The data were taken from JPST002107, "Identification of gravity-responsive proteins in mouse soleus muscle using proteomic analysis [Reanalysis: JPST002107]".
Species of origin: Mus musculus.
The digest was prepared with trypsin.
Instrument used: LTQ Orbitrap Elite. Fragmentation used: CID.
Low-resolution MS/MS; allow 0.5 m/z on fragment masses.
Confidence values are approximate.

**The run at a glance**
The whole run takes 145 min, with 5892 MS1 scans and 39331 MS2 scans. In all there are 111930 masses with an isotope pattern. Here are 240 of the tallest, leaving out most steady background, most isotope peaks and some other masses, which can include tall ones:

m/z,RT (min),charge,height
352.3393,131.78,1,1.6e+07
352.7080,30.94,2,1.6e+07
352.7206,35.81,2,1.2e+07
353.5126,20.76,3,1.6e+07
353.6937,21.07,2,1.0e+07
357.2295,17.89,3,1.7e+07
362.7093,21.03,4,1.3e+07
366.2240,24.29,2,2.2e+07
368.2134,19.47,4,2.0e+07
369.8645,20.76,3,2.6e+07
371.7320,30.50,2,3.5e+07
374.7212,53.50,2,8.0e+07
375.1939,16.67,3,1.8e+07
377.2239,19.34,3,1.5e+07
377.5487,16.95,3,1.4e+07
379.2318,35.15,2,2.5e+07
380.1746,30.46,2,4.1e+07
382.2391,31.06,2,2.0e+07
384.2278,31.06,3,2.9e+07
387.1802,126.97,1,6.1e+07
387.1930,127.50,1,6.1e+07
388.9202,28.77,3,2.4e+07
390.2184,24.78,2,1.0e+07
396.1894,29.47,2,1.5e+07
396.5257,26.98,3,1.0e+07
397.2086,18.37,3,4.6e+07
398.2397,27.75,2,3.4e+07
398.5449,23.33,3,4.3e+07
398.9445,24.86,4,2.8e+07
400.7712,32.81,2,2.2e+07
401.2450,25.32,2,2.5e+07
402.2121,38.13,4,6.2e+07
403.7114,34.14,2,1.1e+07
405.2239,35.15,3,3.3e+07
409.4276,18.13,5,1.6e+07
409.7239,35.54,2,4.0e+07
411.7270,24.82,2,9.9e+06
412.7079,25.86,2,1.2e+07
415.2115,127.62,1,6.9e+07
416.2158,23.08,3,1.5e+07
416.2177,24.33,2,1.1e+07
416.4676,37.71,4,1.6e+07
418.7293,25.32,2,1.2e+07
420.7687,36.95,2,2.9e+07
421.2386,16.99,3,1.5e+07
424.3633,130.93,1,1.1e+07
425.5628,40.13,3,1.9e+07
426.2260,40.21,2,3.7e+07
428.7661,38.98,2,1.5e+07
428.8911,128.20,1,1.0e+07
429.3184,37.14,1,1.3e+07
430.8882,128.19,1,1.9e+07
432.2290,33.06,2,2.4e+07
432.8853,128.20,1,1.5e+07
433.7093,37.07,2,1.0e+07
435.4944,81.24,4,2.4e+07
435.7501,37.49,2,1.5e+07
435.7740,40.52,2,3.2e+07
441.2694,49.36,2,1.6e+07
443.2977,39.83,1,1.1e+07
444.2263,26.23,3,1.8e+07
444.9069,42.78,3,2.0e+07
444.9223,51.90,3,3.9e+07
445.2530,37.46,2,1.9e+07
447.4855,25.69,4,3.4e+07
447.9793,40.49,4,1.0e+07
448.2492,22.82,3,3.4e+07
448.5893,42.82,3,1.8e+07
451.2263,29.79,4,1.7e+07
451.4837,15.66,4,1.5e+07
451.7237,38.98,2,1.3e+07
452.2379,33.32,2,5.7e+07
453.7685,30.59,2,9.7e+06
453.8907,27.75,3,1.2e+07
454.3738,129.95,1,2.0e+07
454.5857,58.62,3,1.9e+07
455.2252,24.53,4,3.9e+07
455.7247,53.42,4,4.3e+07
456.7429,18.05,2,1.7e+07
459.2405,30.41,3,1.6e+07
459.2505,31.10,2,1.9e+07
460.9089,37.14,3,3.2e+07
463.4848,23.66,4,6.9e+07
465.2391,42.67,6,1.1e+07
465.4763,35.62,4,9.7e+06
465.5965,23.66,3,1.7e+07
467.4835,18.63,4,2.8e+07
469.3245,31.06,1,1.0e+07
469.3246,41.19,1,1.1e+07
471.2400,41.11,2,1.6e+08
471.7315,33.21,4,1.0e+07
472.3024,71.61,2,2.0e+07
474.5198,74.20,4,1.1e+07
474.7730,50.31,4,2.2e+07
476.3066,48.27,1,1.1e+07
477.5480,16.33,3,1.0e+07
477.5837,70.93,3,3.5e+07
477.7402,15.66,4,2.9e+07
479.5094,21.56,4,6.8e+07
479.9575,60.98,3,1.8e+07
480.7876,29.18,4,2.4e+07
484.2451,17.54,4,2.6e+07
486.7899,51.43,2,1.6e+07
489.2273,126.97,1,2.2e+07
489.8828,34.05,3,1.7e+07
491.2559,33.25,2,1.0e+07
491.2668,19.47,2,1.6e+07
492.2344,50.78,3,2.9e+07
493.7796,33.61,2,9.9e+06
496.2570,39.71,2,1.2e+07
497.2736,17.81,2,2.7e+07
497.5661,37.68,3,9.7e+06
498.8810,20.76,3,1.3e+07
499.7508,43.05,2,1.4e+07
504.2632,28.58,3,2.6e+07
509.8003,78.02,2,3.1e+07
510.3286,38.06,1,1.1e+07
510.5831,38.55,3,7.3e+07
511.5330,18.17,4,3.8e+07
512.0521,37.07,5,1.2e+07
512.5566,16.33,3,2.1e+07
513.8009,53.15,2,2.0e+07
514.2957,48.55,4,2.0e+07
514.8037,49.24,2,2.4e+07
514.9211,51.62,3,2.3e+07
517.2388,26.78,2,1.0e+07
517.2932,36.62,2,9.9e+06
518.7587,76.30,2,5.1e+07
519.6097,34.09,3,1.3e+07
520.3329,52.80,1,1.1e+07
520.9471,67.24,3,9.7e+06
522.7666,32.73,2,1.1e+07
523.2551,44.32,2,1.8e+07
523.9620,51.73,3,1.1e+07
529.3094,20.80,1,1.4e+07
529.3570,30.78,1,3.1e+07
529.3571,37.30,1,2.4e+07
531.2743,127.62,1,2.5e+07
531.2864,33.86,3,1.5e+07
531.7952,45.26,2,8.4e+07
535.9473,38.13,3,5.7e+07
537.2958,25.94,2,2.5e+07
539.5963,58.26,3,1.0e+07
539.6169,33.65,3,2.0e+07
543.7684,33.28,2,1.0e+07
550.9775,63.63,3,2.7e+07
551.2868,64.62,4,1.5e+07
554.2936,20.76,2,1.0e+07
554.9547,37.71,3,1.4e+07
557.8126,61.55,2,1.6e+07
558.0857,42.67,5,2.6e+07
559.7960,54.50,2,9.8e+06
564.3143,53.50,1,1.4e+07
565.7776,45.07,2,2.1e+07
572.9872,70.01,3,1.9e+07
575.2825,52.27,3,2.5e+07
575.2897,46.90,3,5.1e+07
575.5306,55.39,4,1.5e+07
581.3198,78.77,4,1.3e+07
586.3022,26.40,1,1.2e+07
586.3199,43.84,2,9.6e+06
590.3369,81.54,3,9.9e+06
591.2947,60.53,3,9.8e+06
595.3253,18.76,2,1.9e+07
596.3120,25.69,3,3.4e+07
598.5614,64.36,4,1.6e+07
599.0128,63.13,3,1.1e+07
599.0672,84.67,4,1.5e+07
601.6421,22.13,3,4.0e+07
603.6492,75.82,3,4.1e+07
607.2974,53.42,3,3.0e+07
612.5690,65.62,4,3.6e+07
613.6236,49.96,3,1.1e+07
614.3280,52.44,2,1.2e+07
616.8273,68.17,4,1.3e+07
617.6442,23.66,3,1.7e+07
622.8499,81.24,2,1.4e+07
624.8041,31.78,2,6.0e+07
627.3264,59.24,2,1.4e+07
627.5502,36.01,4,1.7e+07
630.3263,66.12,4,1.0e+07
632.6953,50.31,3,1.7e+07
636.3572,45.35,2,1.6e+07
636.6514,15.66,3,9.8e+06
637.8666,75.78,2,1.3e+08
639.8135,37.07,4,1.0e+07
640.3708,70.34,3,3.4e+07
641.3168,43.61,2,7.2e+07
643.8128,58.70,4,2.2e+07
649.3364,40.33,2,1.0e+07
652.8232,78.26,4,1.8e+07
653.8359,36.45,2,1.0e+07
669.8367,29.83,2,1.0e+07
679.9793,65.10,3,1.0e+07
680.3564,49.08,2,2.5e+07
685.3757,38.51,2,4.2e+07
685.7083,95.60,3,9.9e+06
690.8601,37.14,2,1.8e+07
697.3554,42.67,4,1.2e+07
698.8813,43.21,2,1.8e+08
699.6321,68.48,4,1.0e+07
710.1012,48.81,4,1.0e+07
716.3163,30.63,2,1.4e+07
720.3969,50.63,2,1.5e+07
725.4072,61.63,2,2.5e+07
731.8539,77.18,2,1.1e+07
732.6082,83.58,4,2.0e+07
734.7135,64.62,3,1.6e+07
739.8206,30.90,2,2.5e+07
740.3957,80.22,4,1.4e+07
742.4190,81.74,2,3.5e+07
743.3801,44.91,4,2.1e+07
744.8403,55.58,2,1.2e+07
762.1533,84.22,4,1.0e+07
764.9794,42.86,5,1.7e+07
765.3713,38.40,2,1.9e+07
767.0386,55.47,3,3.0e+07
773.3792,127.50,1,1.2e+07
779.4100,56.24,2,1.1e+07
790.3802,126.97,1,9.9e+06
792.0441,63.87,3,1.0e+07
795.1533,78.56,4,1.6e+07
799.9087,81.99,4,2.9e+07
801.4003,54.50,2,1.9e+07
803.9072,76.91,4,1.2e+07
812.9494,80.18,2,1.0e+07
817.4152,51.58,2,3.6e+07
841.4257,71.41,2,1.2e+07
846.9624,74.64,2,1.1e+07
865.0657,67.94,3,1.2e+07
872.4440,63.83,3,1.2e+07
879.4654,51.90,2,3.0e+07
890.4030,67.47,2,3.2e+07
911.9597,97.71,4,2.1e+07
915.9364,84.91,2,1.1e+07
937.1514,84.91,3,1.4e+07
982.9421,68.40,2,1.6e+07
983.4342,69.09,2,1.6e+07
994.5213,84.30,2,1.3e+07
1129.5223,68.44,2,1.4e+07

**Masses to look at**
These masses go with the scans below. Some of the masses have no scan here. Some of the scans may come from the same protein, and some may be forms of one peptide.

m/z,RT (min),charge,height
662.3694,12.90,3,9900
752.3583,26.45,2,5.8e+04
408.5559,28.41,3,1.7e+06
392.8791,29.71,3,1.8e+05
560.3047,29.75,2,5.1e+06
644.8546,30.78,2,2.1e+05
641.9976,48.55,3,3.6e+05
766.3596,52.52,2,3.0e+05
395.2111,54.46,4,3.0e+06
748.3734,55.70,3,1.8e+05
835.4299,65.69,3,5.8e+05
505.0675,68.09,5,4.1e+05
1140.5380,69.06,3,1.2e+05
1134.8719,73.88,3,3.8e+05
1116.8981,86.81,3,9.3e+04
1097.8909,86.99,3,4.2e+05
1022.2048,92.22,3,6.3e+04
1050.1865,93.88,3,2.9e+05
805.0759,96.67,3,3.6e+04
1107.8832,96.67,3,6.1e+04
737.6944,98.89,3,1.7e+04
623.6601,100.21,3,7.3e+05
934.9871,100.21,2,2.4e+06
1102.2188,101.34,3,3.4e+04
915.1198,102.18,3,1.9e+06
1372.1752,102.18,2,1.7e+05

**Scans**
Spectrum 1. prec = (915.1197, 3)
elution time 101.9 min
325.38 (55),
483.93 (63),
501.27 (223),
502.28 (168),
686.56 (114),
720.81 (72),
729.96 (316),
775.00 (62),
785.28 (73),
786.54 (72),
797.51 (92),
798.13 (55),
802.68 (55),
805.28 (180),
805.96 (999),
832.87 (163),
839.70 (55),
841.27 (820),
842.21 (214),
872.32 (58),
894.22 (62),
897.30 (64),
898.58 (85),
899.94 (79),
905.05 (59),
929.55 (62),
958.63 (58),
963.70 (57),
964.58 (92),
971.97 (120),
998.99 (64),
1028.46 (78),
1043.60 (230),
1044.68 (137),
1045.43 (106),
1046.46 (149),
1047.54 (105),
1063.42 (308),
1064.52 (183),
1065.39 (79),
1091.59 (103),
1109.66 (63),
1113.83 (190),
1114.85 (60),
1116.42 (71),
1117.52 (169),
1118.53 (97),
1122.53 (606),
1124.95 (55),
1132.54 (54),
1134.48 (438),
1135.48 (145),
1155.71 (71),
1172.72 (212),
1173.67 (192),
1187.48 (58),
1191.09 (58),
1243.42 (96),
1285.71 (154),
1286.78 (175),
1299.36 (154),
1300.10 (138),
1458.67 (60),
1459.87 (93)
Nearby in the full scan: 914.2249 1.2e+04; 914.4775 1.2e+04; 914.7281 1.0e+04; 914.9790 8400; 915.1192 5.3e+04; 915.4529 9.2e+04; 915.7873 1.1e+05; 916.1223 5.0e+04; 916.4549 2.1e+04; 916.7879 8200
Assignment: DATNVGDEGGFAPNILENNEALELLK
ID confidence: 0.90
From: Beta-enolase (Eno3, P21550)
Fragment ions:
- y15²⁺, 841.27
- y21²⁺, 1122.53
- b12, 1134.48
- b15²⁺, 729.96
- b11, 1063.42
- y9, 1043.60
- b5, 501.27
- y10, 1172.72
- y10 iso1, 1173.67
- b11 iso1, 1064.52
- y14²⁺, 805.28
- b12-NH3, 1117.52
- y11, 1285.71
- b25²⁺, 1299.36
- b11-NH3, 1046.46
- b12 iso1, 1135.48
- y9 iso1, 1044.68
- y18²⁺, 971.97
- y6, 686.56
- b11-H2O, 1045.43
- b11-NH3 iso1, 1047.54
- b12-NH3 iso1, 1118.53
- y7-H2O, 797.51
- b8-NH3, 785.28
- b15-H2O²⁺, 720.81
- b16²⁺, 786.54
- b12-H2O, 1116.42
- y8, 929.55
- b15, 1458.67

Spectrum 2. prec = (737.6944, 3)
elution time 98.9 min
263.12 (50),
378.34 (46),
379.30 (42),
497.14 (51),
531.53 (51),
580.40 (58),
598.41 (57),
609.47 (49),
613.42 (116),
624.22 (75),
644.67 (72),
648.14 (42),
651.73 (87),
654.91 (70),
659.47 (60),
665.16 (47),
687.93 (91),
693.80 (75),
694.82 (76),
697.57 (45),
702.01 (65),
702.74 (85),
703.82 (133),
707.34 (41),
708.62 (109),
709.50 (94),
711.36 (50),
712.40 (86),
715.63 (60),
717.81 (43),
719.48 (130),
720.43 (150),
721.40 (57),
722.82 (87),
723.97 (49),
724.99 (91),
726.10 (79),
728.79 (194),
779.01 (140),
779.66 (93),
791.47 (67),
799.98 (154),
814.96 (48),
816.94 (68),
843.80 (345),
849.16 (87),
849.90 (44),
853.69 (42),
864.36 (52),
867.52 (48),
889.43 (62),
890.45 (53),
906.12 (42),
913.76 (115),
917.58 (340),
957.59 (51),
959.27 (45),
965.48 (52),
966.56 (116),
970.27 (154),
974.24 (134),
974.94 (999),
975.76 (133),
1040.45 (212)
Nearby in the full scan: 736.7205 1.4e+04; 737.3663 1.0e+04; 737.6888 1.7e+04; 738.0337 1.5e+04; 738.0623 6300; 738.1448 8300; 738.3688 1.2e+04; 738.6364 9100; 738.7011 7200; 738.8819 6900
Assignment: MMDFETFLPMLQ[Deamidated]HISKNK
ID confidence: 0.50
Next best: MMDFETFLPMLQHISKN[Deamidated]K - 0.15
The site of the modification is ambiguous.
From: Myosin light chain 3 (Myl3, P09542), if the peptide is right
Fragment ions (first sequence):
- y16²⁺, 974.94
- y14²⁺, 843.80
- y15²⁺, 917.58
- y17²⁺, 1040.45
- y12²⁺, 728.79
- b10-H2O²⁺, 613.42
- y13²⁺, 779.66
- b2, 263.12

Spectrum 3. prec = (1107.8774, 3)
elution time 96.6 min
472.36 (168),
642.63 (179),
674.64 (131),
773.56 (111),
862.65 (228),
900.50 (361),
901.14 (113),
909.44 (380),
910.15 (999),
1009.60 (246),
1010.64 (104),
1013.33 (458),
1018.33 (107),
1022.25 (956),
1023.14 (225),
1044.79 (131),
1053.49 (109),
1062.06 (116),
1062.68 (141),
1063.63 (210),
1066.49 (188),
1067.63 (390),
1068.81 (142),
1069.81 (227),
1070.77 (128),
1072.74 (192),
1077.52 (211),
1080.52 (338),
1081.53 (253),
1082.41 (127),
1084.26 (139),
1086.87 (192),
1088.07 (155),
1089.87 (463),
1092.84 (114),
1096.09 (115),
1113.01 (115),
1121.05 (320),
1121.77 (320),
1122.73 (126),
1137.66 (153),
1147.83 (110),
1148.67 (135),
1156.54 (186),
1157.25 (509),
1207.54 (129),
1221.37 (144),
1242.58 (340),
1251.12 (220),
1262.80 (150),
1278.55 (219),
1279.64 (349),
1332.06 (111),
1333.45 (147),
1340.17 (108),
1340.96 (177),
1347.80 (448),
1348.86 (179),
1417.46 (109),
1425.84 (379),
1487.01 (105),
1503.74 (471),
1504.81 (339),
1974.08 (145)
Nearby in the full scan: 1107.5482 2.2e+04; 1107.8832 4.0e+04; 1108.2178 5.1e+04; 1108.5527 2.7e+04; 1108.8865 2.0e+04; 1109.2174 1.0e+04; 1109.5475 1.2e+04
Assignment: LFSYM[Oxidation]YSTAPTPQ[Deamidated]PGTGGTPLAGFGYGLPISR
ID confidence: 0.35
Next best: LFSYM[Oxidation]YSTAPTPQPGTGGTPLAGFGYGLPISR via the M+1 peak - 0.30
The extra dalton could be deamidation or an isotope peak.
From: [Pyruvate dehydrogenase (acetyl-transferring)] kinase isozyme 2, mitochondrial (Pdk2, Q9JK42), if the peptide is right
Fragment ions (first sequence):
- y24²⁺ or b23²⁺, 1157.25
- y13, 1347.80
- b28²⁺, 1425.84
- b9, 1080.52
- y23²⁺, 1121.77
- b9 iso1, 1081.53
- y9 or b8, 1009.60
- y8, 862.65
- b11, 1278.55
- y10, 1066.49
- y13 iso1, 1348.86
- y6, 642.63
- b26²⁺, 1340.96
- y4, 472.36
- y11, 1137.66
- b9-H2O, 1062.68
- b21-H2O²⁺, 1084.26
- y13²⁺, 674.64
- y25²⁺, 1207.54

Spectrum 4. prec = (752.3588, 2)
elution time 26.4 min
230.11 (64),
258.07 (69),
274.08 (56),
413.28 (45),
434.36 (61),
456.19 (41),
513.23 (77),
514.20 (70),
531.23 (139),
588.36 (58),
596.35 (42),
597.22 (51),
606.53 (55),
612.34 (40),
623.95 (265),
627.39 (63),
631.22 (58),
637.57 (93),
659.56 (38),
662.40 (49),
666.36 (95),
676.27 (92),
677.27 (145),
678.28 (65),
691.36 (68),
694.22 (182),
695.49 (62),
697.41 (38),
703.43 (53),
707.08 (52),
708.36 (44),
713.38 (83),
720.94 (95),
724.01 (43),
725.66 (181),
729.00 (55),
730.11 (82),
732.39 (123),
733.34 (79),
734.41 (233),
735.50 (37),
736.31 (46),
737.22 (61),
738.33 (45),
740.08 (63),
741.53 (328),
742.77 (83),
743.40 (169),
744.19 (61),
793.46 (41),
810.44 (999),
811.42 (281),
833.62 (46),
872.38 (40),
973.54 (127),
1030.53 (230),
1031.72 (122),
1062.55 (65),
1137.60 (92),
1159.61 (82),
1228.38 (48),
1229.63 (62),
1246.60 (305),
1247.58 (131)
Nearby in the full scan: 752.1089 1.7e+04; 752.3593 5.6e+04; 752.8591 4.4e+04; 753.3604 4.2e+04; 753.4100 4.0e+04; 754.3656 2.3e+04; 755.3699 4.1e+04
Assignment: [Carbamidomethyl]-SLSEGYPTAQHEK
ID confidence: 0.50
From: Very long-chain specific acyl-CoA dehydrogenase, mitochondrial (Acadvl, P50544), if the peptide is right
Fragment ions:
- y7, 810.44
- y11, 1246.60
- y7 iso1, 811.42
- y11²⁺, 623.95
- y9, 1030.53
- b6, 694.22
- precursor-H2O²⁺, 743.40
- b5, 531.23
- y11 iso1, 1247.58
- y8, 973.54
- y9 iso1, 1031.72
- a6, 666.36
- b6-H2O, 676.27
- y6, 713.38
- y10, 1159.61
- b5-H2O, 513.23
- a2, 230.11
- y11-NH3, 1229.63
- y3, 413.28
- y7-NH3, 793.46
- b4-H2O, 456.19
- y5, 612.34

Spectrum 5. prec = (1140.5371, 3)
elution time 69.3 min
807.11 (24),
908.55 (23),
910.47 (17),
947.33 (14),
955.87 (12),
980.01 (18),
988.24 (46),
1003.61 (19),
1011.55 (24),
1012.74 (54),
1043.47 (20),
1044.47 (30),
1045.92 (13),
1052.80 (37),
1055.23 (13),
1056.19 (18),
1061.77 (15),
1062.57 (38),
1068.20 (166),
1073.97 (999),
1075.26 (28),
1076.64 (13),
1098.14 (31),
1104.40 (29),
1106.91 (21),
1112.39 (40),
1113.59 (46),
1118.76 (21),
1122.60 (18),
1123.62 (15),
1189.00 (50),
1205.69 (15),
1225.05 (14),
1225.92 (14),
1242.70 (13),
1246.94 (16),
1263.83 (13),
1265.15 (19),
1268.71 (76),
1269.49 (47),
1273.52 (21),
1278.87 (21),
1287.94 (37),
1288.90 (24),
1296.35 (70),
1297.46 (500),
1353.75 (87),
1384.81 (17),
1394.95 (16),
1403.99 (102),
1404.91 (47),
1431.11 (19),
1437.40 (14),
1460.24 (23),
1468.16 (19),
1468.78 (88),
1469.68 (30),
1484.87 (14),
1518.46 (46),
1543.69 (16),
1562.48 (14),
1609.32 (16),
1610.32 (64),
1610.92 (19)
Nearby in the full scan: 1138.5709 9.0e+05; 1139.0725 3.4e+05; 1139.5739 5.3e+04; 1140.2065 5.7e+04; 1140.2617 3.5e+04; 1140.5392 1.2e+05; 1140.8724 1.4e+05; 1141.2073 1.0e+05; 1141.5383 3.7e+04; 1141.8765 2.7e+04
Assignment: SLPSVETLGC[Carbamidomethyl]TSVIC[Carbamidomethyl]SDKTGTLTTN[Deamidated]QM[Oxidation]SVC[Carbamidomethyl]R
ID confidence: 0.15
Next best: SLPSVETLGC[Carbamidomethyl]TSVIC[Carbamidomethyl]SDKTGTLTTNQM[Oxidation]SVC[Carbamidomethyl]R via the M+1 peak - 0.15; SLPSVETLGC[Carbamidomethyl]TSVIC[Carbamidomethyl]SDKTGTLTTNQ[Deamidated]M[Oxidation]SVC[Carbamidomethyl]R - 0.10
From: Sarcoplasmic/endoplasmic reticulum calcium ATPase 2 (Atp2a2, O55143) (or a close relative), if the peptide is right
Fragment ions (first sequence):
- y29³⁺, 1073.97
- y23²⁺, 1297.46
- y29-H2O³⁺, 1068.20
- y25²⁺, 1403.99
- y26²⁺ or y13-NH3, 1468.78
- y24²⁺, 1353.75
- y22²⁺, 1268.71
- y29²⁺, 1610.32
- y27²⁺, 1518.46
- y9, 1113.59
- b10, 1044.47
- y16²⁺, 908.55

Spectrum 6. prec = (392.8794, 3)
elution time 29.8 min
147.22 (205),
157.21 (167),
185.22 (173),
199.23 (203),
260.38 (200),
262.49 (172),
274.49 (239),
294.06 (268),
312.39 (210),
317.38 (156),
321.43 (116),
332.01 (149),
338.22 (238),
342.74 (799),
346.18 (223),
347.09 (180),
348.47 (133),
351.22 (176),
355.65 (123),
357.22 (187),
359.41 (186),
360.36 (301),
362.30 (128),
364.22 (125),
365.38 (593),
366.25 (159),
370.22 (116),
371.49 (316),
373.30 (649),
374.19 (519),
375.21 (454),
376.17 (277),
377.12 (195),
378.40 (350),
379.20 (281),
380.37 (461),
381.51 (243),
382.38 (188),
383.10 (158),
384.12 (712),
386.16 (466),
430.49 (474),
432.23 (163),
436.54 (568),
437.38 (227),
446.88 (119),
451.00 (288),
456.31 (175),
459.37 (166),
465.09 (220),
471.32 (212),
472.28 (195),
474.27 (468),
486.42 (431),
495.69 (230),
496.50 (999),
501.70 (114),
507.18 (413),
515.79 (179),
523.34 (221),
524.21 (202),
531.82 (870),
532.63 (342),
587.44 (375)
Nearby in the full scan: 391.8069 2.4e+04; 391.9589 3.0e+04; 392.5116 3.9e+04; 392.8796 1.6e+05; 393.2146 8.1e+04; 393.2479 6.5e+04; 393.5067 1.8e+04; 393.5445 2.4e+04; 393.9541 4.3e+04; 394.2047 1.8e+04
Assignment: [Carbamidomethyl]-KAC[Carbamidomethyl]NC[Carbamidomethyl]LLLK
ID confidence: 0.35
Next best: K[Carbamidomethyl]AC[Carbamidomethyl]NC[Carbamidomethyl]LLLK - 0.30
The site of the modification is ambiguous.
From: Beta-enolase (Eno3, P21550) (or a close relative), if the peptide is right
Fragment ions (first sequence):
- y8²⁺, 496.50
- y3, 373.30
- y4, 486.42
- b5²⁺, 346.18
- y1, 147.22
- y2, 260.38
- b8²⁺, 515.79
- b7²⁺, 459.37

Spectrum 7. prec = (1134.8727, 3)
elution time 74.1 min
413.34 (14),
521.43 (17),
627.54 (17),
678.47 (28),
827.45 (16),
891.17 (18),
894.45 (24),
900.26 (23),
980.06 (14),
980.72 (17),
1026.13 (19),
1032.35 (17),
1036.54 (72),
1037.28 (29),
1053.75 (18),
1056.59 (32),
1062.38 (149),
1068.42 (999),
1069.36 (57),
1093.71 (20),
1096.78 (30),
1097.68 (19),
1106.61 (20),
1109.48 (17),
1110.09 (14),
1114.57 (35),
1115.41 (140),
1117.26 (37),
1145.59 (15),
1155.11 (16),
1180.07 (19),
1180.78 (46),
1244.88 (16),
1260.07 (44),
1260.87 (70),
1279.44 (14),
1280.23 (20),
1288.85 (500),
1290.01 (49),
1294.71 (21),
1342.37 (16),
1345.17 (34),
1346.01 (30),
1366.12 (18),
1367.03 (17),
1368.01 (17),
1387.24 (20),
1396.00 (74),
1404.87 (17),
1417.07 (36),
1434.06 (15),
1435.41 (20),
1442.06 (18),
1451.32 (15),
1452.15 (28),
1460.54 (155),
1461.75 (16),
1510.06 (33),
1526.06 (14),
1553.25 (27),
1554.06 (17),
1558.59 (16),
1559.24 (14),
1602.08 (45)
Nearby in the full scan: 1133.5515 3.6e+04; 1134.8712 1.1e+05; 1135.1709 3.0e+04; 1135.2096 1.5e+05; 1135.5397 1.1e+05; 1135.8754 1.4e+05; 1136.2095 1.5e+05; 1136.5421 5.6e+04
Assignment: SLPSVETLGC[Carbamidomethyl]TSVIC[Carbamidomethyl]SDKTGTLTTNQMSVC[Carbamidomethyl]R
ID confidence: 0.99
From: Sarcoplasmic/endoplasmic reticulum calcium ATPase 2 (Atp2a2, O55143) (or a close relative)
Fragment ions:
- y29³⁺, 1068.42
- y23²⁺, 1288.85
- y26²⁺, 1460.54
- y29-H2O³⁺, 1062.38
- y25²⁺, 1396.00
- y18²⁺, 1036.54
- y29²⁺, 1602.08
- y22²⁺, 1260.07
- y24²⁺, 1345.17
- y27²⁺, 1510.06
- y28²⁺, 1553.25
- y7, 894.45
- y16²⁺, 900.26

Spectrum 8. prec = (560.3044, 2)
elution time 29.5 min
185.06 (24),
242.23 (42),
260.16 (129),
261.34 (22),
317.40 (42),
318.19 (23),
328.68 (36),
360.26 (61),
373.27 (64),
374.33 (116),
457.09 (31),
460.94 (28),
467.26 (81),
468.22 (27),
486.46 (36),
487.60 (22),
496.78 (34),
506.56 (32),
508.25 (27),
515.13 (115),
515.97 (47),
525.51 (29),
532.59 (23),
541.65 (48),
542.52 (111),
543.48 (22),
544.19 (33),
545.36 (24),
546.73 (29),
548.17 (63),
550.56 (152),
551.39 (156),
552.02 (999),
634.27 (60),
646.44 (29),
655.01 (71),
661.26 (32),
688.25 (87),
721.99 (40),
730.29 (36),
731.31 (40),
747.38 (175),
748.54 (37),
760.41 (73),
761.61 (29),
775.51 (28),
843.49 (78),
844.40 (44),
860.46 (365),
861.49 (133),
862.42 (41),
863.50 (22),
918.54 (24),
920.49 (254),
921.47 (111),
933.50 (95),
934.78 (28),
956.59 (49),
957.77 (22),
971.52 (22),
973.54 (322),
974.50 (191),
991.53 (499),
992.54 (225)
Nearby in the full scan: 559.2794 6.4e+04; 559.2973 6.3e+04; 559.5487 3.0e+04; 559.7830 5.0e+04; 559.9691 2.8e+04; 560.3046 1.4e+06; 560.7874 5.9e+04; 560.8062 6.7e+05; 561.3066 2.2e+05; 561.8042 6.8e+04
Assignment: KAC[Carbamidomethyl]NC[Carbamidomethyl]LLLK
ID confidence: 0.99
From: Beta-enolase (Eno3, P21550) (or a close relative)
Fragment ions:
- y8, 991.53
- b7, 860.46
- b8, 973.54
- y7, 920.49
- y8 iso1, 992.54
- b6, 747.38
- precursor-H2O²⁺, 551.39
- b7 iso1, 861.49
- y2, 260.16
- b6²⁺, 374.33
- y7 iso1, 921.47
- b7-NH3, 843.49
- y6, 760.41
- y3, 373.27
- b3, 360.26
- b5, 634.27
- b8-NH3, 956.59
- b7-NH3 iso1, 844.40
- y2-H2O, 242.23
- b6 iso1, 748.54
- y4, 486.46
- b6-NH3, 730.29
- y5, 646.44
- y6 iso1, 761.61
- b8-NH3 iso1, 957.77

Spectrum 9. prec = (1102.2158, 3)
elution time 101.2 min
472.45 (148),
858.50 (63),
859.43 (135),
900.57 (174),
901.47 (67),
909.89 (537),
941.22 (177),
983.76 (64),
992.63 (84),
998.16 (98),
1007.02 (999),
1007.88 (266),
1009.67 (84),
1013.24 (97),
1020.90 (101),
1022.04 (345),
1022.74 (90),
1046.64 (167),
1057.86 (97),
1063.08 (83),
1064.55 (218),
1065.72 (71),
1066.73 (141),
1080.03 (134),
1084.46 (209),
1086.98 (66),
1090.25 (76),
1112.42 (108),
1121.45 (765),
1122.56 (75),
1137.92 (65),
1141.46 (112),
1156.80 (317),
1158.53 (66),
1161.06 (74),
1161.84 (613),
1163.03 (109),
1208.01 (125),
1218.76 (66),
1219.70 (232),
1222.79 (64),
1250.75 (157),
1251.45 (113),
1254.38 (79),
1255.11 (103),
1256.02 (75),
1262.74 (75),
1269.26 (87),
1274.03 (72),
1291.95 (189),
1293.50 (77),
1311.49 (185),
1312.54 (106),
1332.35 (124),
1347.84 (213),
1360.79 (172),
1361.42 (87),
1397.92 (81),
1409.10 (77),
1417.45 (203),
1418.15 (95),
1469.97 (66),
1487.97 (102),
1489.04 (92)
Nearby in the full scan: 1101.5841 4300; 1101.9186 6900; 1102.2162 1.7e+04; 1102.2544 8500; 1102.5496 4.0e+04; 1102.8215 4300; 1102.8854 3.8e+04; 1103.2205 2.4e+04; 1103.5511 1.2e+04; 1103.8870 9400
Assignment: LFSYMYSTAPTPQPGTGGTPLAGFGYGLPISR
ID confidence: 0.90
From: [Pyruvate dehydrogenase (acetyl-transferring)] kinase isozyme 2, mitochondrial (Pdk2, Q9JK42)
Fragment ions:
- y23²⁺, 1121.45
- b10, 1161.84
- y19²⁺, 909.89
- y21²⁺, 1022.04
- y24²⁺, 1156.80
- b9, 1064.55
- y13, 1347.84
- b28²⁺, 1417.45
- b17²⁺ or y19-H2O²⁺, 900.57
- b27²⁺, 1360.79
- b9-H2O, 1046.64
- y4, 472.45
- y10, 1066.73
- b26²⁺ or y27²⁺, 1332.35
- b10 iso1, 1163.03
- y15-H2O or b13, 1487.97
- y21-H2O²⁺, 1013.24
- y9-NH3, 992.63
- y9, 1009.67
- y28²⁺, 1397.92
- b11, 1262.74
- b9 iso1, 1065.72

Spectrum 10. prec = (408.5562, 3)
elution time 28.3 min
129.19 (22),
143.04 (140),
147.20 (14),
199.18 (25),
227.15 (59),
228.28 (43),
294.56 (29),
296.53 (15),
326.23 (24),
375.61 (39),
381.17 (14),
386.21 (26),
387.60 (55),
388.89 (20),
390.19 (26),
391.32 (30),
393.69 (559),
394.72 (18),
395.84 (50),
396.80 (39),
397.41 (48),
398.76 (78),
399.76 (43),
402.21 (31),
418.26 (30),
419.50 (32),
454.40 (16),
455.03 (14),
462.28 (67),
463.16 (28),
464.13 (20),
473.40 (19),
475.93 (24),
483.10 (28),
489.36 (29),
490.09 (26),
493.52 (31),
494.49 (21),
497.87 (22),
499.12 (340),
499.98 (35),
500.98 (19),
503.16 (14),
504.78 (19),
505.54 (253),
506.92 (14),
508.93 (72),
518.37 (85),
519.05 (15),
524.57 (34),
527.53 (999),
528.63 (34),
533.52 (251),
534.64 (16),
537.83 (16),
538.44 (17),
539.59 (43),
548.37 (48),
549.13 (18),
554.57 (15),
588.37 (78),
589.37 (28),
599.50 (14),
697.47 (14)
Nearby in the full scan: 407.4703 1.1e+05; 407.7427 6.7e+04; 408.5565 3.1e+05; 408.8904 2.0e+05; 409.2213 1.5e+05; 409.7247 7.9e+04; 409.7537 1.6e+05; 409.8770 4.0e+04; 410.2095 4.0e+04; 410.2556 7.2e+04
Assignment: [Carbamidomethyl]-IGAEVYHHLK
ID confidence: 0.70
From: Beta-enolase (Eno3, P21550), if the peptide is right
Fragment ions:
- y9²⁺ or b5, 527.53
- y8²⁺, 499.12
- a1, 143.04
- y9-H2O²⁺, 518.37
- y3, 397.41

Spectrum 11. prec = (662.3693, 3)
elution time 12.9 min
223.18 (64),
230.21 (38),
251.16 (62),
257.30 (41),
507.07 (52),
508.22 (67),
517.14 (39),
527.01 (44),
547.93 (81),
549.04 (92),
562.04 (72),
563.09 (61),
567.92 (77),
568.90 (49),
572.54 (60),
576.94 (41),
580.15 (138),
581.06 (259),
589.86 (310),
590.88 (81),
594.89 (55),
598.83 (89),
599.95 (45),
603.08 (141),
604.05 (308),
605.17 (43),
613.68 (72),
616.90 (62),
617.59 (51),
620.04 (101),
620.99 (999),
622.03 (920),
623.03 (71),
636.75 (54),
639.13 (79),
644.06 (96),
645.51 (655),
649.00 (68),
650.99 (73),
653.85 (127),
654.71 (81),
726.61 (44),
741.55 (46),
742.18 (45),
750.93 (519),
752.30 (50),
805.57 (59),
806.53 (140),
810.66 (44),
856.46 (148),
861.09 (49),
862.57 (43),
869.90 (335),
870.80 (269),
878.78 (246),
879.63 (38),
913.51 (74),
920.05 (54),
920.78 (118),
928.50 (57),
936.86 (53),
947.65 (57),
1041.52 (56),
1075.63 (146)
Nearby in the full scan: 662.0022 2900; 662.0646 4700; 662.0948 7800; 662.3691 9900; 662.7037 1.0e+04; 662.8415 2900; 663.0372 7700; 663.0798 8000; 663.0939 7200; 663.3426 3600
Assignment: TQQQPPHGEKKPKPEKK
ID confidence: 0.80
From: Valine--tRNA ligase (Vars1, Q9Z1Q9), if the peptide is right
Fragment ions:
- y13²⁺, 750.93
- y15²⁺, 878.78
- y15-H2O³⁺, 580.15
- y11²⁺, 653.85
- b16²⁺, 920.05
- y6, 726.61
- b2, 230.21

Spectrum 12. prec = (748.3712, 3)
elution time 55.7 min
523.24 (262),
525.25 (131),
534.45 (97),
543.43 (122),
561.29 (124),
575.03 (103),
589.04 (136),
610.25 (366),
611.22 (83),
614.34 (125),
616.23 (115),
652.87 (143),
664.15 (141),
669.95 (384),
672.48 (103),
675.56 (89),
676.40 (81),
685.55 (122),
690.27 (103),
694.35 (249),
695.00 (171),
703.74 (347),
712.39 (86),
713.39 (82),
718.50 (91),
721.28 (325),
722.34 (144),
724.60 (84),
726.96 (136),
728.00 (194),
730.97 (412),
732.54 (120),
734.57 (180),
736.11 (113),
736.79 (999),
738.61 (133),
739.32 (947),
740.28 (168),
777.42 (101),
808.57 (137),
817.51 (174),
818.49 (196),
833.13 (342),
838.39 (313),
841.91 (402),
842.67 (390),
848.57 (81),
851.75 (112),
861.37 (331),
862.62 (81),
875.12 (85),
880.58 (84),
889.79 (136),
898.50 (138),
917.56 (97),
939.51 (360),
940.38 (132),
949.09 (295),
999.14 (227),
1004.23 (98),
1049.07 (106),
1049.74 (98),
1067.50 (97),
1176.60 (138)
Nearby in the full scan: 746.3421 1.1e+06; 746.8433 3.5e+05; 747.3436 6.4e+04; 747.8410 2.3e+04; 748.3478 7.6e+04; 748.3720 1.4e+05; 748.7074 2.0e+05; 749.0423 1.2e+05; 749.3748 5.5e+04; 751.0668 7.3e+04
Assignment: FAQTLEKVC[Carbamidomethyl]VQTVESGAM[Oxidation]TK
ID confidence: 0.99
From: Isocitrate dehydrogenase [NADP], mitochondrial (Idh2, P54071)
Fragment ions:
- y7, 739.32
- y15²⁺, 841.91
- y6, 610.25
- y9, 939.51
- b12²⁺, 703.74
- b15²⁺, 861.37
- y8, 838.39
- y17²⁺, 949.09
- y5, 523.24
- b7, 818.49
- b14²⁺, 817.51
- y7 iso1, 740.28
- b11²⁺, 652.87
- y16²⁺, 898.50
- b10, 1176.60
- b10²⁺, 589.04
- y9 iso1, 940.38
- b5, 561.29
- b6, 690.27
- y14²⁺, 777.42
- b8, 917.56
- y10²⁺, 534.45
- y10, 1067.50
- y6 iso1, 611.22

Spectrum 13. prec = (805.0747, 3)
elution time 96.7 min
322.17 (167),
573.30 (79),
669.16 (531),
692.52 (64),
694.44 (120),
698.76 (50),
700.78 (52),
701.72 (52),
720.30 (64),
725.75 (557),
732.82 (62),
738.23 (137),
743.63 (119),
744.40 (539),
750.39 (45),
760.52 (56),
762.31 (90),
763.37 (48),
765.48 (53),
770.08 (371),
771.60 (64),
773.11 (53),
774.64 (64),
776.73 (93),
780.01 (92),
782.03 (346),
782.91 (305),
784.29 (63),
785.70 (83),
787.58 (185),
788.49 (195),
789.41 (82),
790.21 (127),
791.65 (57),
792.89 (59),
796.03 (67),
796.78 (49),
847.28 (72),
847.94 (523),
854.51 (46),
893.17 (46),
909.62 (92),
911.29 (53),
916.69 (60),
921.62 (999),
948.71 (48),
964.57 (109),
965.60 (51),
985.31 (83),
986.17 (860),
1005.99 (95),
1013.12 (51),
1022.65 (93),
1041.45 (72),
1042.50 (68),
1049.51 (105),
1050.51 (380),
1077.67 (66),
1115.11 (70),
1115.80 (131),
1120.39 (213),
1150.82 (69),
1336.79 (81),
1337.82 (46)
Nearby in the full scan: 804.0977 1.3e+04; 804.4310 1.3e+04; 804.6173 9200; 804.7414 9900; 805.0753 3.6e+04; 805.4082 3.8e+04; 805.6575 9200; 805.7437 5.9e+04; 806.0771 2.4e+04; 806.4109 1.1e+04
Assignment: LAMQEFMILPVGASSFK[Carbamidomethyl]EAMR
ID confidence: 0.35
Next best: LAMQEFMILPVGASSFKE[Carbamidomethyl]AMR - 0.15; LAMQEFMILPVGASSFKEAM[Carbamidomethyl]R - 0.15
The site of the modification is ambiguous.
From: Beta-enolase (Eno3, P21550), if the peptide is right
Fragment ions (first sequence):
- y13²⁺, 725.75
- y12²⁺, 669.16
- y14²⁺, 782.03
- b20²⁺, 1120.39
- b15²⁺, 788.49
- b8, 964.57
- y18²⁺ or a9, 1049.51
- y17²⁺, 985.31
- y12, 1336.79
- b5, 573.30
- y19²⁺, 1115.11
- y20²⁺, 1150.82
- b9, 1077.67
- b6, 720.30
- b8 iso1, 965.60
- y12 iso1, 1337.82

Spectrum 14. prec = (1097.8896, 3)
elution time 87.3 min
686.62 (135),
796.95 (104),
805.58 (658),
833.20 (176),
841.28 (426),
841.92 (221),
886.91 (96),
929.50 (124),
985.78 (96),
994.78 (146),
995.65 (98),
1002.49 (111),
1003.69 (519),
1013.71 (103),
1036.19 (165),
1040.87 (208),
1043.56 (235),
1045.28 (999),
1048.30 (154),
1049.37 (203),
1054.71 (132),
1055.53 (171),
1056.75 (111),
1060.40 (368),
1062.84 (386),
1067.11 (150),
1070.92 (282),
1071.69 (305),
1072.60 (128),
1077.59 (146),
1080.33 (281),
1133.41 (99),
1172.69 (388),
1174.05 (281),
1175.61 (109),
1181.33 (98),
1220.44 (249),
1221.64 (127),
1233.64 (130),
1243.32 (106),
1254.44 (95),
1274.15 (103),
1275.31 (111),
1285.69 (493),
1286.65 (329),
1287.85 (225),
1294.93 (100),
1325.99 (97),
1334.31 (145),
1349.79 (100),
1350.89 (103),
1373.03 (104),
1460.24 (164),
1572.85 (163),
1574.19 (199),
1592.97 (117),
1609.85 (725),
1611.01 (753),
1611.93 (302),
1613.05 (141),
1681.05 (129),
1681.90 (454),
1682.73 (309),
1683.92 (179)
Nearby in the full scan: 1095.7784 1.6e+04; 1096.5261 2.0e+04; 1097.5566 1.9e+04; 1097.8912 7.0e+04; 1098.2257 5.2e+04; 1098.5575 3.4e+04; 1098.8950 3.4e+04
Assignment: AKYGKDATN[Deamidated]VGDEGGFAPNILENNEALELLK
ID confidence: 0.40
Next best: AKYGKDATNVGDEGGFAPNILENNEALELLK via the M+1 peak - 0.15
The extra dalton could be deamidation or an isotope peak.
From: Beta-enolase (Eno3, P21550), if the peptide is right
Fragment ions (first sequence):
- y14, 1609.85
- y14²⁺, 805.58
- b20²⁺, 1003.69
- y11, 1285.69
- y15²⁺, 841.28
- y10, 1172.69
- b21²⁺, 1060.40
- y11 iso1, 1286.65
- y9, 1043.56
- b17²⁺, 841.92
- b10 or b30³⁺, 1049.37
- y19²⁺, 1036.19
- b28²⁺, 1460.24
- y15, 1681.05
- y8, 929.50

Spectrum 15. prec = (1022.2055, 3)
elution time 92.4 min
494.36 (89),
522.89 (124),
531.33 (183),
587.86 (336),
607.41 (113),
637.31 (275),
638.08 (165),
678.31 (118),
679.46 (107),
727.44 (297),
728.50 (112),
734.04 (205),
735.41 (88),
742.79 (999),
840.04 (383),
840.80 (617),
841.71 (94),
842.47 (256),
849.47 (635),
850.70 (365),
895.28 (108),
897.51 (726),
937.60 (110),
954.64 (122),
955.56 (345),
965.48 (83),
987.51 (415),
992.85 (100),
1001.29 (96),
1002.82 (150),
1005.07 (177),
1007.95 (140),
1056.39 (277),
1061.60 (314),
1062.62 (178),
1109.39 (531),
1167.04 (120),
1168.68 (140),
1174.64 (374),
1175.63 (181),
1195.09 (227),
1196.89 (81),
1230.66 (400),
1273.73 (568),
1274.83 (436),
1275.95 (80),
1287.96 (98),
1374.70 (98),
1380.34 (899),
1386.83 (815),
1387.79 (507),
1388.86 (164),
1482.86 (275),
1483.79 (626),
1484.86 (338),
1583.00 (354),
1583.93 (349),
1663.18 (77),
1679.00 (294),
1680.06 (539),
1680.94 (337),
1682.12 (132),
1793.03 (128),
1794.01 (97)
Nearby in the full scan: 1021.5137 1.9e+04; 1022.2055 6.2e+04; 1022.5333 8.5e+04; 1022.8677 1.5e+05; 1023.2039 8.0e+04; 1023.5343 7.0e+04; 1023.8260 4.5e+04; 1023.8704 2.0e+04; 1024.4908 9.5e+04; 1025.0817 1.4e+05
Assignment: [Carbamidomethyl]-HIADLAGNPDLVLPVPAFNVINGGSHAGNK
ID confidence: 0.40
Next best: H[Carbamidomethyl]IADLAGNPDLVLPVPAFNVINGGSHAGNK - 0.20; HIAD[Carbamidomethyl]LAGNPDLVLPVPAFNVINGGSHAGNK - 0.10
The site of the modification is ambiguous.
From: Beta-enolase (Eno3, P21550), if the peptide is right
Fragment ions (first sequence):
- b14²⁺, 742.79
- b13, 1386.83
- b8, 849.47
- b14, 1483.79
- b16²⁺, 840.80
- b12, 1273.73
- b16, 1680.06
- b13 iso1, 1387.79
- b12 iso1, 1274.83
- y17²⁺, 840.04
- b11, 1174.64
- b15, 1583.00
- b15 iso1, 1583.93
- b14 iso1, 1484.86
- b16 iso1, 1680.94
- b11²⁺, 587.86
- b10, 1061.60
- y8, 727.44
- y17, 1679.00
- b20²⁺, 1056.39
- b12²⁺, 637.31
- y15, 1482.86
- b10²⁺, 531.33
- b11 iso1, 1175.63
- b10 iso1, 1062.62
- y20²⁺, 1002.82
- y10, 954.64
- b6, 678.31
- b5, 607.41
- y8 iso1, 728.50
- b27²⁺, 1374.70
- b4, 494.36
- b7, 735.41

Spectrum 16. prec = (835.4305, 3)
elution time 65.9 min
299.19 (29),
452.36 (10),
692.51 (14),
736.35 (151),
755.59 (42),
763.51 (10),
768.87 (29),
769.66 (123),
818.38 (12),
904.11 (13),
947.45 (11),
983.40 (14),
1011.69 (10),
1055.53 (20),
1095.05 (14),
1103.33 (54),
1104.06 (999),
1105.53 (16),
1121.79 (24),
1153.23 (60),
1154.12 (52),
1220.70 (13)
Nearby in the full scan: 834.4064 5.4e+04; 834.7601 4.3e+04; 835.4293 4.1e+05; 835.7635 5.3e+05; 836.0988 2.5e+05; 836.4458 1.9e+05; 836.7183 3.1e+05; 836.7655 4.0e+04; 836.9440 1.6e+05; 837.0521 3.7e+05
Assignment: [Carbamidomethyl]-AAVPSGASTGIYEALELRDGDKAR
ID confidence: 0.35
From: Beta-enolase (Eno3, P21550), if the peptide is right
Fragment ions:
- y21²⁺, 1104.06
- y21³⁺, 736.35
- y22²⁺, 1153.23
- b3, 299.19
- y13²⁺, 768.87
- y20²⁺, 1055.53

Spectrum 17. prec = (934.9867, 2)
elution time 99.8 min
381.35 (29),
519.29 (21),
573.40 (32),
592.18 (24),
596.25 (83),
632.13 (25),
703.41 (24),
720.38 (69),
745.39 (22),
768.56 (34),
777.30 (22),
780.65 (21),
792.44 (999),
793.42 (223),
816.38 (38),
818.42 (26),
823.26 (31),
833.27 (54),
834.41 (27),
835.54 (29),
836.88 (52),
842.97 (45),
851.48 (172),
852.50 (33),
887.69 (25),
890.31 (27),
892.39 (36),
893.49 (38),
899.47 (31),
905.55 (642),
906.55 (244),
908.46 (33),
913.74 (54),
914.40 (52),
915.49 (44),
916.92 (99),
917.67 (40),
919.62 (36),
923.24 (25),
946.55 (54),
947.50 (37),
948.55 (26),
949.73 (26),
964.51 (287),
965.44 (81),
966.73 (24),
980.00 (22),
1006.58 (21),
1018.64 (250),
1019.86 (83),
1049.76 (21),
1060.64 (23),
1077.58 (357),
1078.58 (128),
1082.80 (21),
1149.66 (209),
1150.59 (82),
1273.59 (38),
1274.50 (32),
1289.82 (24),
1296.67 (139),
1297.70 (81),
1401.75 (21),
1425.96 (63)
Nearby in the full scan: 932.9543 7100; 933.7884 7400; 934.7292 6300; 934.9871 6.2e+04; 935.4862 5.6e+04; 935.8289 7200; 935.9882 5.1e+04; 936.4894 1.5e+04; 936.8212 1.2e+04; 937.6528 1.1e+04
Assignment: LAMQEFMILPVGASSFK
ID confidence: 0.99
From: Beta-enolase (Eno3, P21550)
Fragment ions:
- y8, 792.44
- y9, 905.55
- b9, 1077.58
- b8, 964.51
- y10, 1018.64
- y9 iso1, 906.55
- y8 iso1, 793.42
- y11, 1149.66
- b7, 851.48
- y12, 1296.67
- b9 iso1, 1078.58
- y6, 596.25
- y11 iso1, 1150.59
- b8 iso1, 965.44
- y12 iso1, 1297.70
- b6, 720.38
- b8-H2O, 946.55
- y15²⁺, 842.97
- b11, 1273.59
- b7 iso1, 852.50
- b5, 573.40
- b11 iso1, 1274.50
- y3, 381.35
- b6-NH3, 703.41
- b9-NH3, 1060.64
- b13, 1401.75

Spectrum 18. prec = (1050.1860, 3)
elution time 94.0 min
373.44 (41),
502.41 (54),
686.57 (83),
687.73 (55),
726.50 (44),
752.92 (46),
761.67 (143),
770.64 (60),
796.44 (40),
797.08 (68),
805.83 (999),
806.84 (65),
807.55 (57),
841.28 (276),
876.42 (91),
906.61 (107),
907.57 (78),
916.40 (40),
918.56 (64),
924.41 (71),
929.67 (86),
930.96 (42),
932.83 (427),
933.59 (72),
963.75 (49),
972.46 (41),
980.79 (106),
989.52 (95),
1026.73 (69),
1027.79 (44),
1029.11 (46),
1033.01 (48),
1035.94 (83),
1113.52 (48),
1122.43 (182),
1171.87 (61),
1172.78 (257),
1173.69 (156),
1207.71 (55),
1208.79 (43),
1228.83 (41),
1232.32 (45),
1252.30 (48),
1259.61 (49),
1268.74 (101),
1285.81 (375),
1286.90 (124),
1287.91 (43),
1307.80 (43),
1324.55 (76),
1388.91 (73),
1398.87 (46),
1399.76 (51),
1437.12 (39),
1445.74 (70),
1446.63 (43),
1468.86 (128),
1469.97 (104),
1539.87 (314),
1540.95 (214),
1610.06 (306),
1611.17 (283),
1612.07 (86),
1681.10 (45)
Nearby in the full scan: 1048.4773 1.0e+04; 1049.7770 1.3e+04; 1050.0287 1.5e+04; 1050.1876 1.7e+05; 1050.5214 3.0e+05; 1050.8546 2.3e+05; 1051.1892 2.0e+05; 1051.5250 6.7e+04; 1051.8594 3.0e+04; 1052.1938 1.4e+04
Assignment: YGK[Carbamidomethyl]DATNVGDEGGFAPNILENNEALELLK
ID confidence: 0.35
Next best: [Carbamidomethyl]-YGKDATNVGDEGGFAPNILENNEALELLK - 0.25; YGKD[Carbamidomethyl]ATNVGDEGGFAPNILENNEALELLK - 0.15
The site of the modification is ambiguous.
From: Beta-enolase (Eno3, P21550), if the peptide is right
Fragment ions (first sequence):
- y14²⁺, 805.83
- b18²⁺, 932.83
- y11, 1285.81
- b15, 1539.87
- y14, 1610.06
- y14 iso1, 1611.17
- y15²⁺, 841.28
- y10, 1172.78
- b15 iso1, 1540.95
- y21²⁺, 1122.43
- y10 iso1, 1173.69
- b15-H2O²⁺, 761.67
- b14, 1468.86
- y11 iso1, 1286.90
- b8, 906.61
- b14 iso1, 1469.97
- y11-NH3, 1268.74
- y8, 929.67
- y19²⁺, 1035.94
- y6, 686.57
- b8 iso1, 907.57
- b25²⁺, 1324.55
- b26²⁺, 1388.91
- y9-NH3, 1026.73
- y22²⁺, 1171.87
- b15²⁺, 770.64
- b7, 807.55
- b11, 1207.71
- y4, 502.41
- b9, 963.75
- y12, 1398.87
- y15, 1681.10
- b23²⁺, 1232.32
- y9-NH3 iso1, 1027.79
- b11 iso1, 1208.79
- y23²⁺, 1228.83
- y3, 373.44

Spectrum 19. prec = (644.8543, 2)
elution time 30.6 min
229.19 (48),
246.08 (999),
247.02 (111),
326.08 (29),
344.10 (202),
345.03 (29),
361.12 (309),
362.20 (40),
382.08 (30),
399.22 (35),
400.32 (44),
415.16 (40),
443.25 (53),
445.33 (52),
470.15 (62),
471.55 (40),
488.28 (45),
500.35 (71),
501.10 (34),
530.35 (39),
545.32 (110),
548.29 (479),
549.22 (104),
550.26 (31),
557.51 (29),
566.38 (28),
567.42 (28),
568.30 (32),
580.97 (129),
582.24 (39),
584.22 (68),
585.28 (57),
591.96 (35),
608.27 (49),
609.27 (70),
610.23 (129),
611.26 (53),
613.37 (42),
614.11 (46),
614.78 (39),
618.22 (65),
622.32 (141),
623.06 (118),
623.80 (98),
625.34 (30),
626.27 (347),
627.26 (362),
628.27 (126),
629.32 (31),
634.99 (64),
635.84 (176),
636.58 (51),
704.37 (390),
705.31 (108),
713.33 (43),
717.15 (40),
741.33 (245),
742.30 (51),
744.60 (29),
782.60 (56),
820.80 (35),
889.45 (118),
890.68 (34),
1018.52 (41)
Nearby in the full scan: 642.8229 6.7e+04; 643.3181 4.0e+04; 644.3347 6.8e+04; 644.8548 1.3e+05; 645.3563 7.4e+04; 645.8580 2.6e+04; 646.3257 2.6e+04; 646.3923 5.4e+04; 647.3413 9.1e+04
Assignment: none found

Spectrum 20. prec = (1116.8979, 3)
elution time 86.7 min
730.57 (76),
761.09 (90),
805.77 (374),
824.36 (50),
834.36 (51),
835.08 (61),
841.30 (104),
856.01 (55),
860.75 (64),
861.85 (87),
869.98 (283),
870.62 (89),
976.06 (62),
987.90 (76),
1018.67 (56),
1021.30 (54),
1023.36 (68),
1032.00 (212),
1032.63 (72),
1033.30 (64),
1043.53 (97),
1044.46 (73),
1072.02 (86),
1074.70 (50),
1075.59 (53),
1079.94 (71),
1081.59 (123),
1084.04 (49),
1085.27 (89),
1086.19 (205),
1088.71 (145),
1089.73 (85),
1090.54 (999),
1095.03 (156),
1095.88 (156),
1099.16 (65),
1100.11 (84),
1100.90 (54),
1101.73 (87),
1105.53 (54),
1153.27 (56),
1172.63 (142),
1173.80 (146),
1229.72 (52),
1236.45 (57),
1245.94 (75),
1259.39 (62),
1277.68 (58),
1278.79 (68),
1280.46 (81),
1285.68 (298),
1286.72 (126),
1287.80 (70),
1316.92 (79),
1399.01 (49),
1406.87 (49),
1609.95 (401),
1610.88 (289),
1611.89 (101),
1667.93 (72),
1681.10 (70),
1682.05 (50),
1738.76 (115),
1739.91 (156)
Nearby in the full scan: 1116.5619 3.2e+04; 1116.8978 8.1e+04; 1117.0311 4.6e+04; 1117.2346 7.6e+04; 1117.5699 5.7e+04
Assignment: not identified

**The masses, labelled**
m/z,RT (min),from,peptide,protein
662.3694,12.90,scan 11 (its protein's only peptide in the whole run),TQQQPPHGEKKPKPEKK (uncertain),"Vars1, if the peptide is right (rests on one peptide)"
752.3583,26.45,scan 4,[Carbamidomethyl]-SLSEGYPTAQHEK (uncertain),"Acadvl, if the peptide is right"
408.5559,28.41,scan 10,[Carbamidomethyl]-IGAEVYHHLK (uncertain),"Eno3, if the peptide is right"
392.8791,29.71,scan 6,[Carbamidomethyl]-KAC[Carbamidomethyl]NC[Carbamidomethyl]LLLK (only a guess),"Eno3 (or a close relative), if the peptide is right"
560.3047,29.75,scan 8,KAC[Carbamidomethyl]NC[Carbamidomethyl]LLLK,Eno3 (or a close relative)
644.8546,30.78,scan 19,no label,-
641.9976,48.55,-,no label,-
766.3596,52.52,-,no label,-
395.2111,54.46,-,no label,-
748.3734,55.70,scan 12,FAQTLEKVC[Carbamidomethyl]VQTVESGAM[Oxidation]TK,Idh2
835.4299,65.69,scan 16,[Carbamidomethyl]-AAVPSGASTGIYEALELRDGDKAR (only a guess),"Eno3, if the peptide is right"
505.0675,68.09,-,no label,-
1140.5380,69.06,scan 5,SLPSVETLGC[Carbamidomethyl]TSVIC[Carbamidomethyl]SDKTGTLTTN[Deamidated]QM[Oxidation]SVC[Carbamidomethyl]R (only a guess),"Atp2a2 (or a close relative), if the peptide is right"
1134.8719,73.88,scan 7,SLPSVETLGC[Carbamidomethyl]TSVIC[Carbamidomethyl]SDKTGTLTTNQMSVC[Carbamidomethyl]R,Atp2a2 (or a close relative)
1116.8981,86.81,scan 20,no label,-
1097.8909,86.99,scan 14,AKYGKDATN[Deamidated]VGDEGGFAPNILENNEALELLK (only a guess),"Eno3, if the peptide is right"
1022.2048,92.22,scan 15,[Carbamidomethyl]-HIADLAGNPDLVLPVPAFNVINGGSHAGNK (only a guess),"Eno3, if the peptide is right"
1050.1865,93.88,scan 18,YGK[Carbamidomethyl]DATNVGDEGGFAPNILENNEALELLK (only a guess),"Eno3, if the peptide is right"
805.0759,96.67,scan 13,LAMQEFMILPVGASSFK[Carbamidomethyl]EAMR (only a guess),"Eno3, if the peptide is right"
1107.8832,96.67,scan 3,LFSYM[Oxidation]YSTAPTPQ[Deamidated]PGTGGTPLAGFGYGLPISR (only a guess),"Pdk2, if the peptide is right"
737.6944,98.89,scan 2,MMDFETFLPMLQ[Deamidated]HISKNK (uncertain),"Myl3, if the peptide is right"
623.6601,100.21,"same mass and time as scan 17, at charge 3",LAMQEFMILPVGASSFK,Eno3
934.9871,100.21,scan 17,LAMQEFMILPVGASSFK,Eno3
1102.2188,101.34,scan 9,LFSYMYSTAPTPQPGTGGTPLAGFGYGLPISR,Pdk2
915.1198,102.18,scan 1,DATNVGDEGGFAPNILENNEALELLK,Eno3
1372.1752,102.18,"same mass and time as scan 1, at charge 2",DATNVGDEGGFAPNILENNEALELLK,Eno3

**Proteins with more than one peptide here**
- Scans 1, 8 and 17: 3 peptides of Beta-enolase (Eno3, P21550). These scans cover residues 163-179, 203-228 and 335-343 of its 434 residues. 1 of the peptides could also come from a close relative. Scans 6, 10, 13, 14, 15, 16 and 18 may belong here too.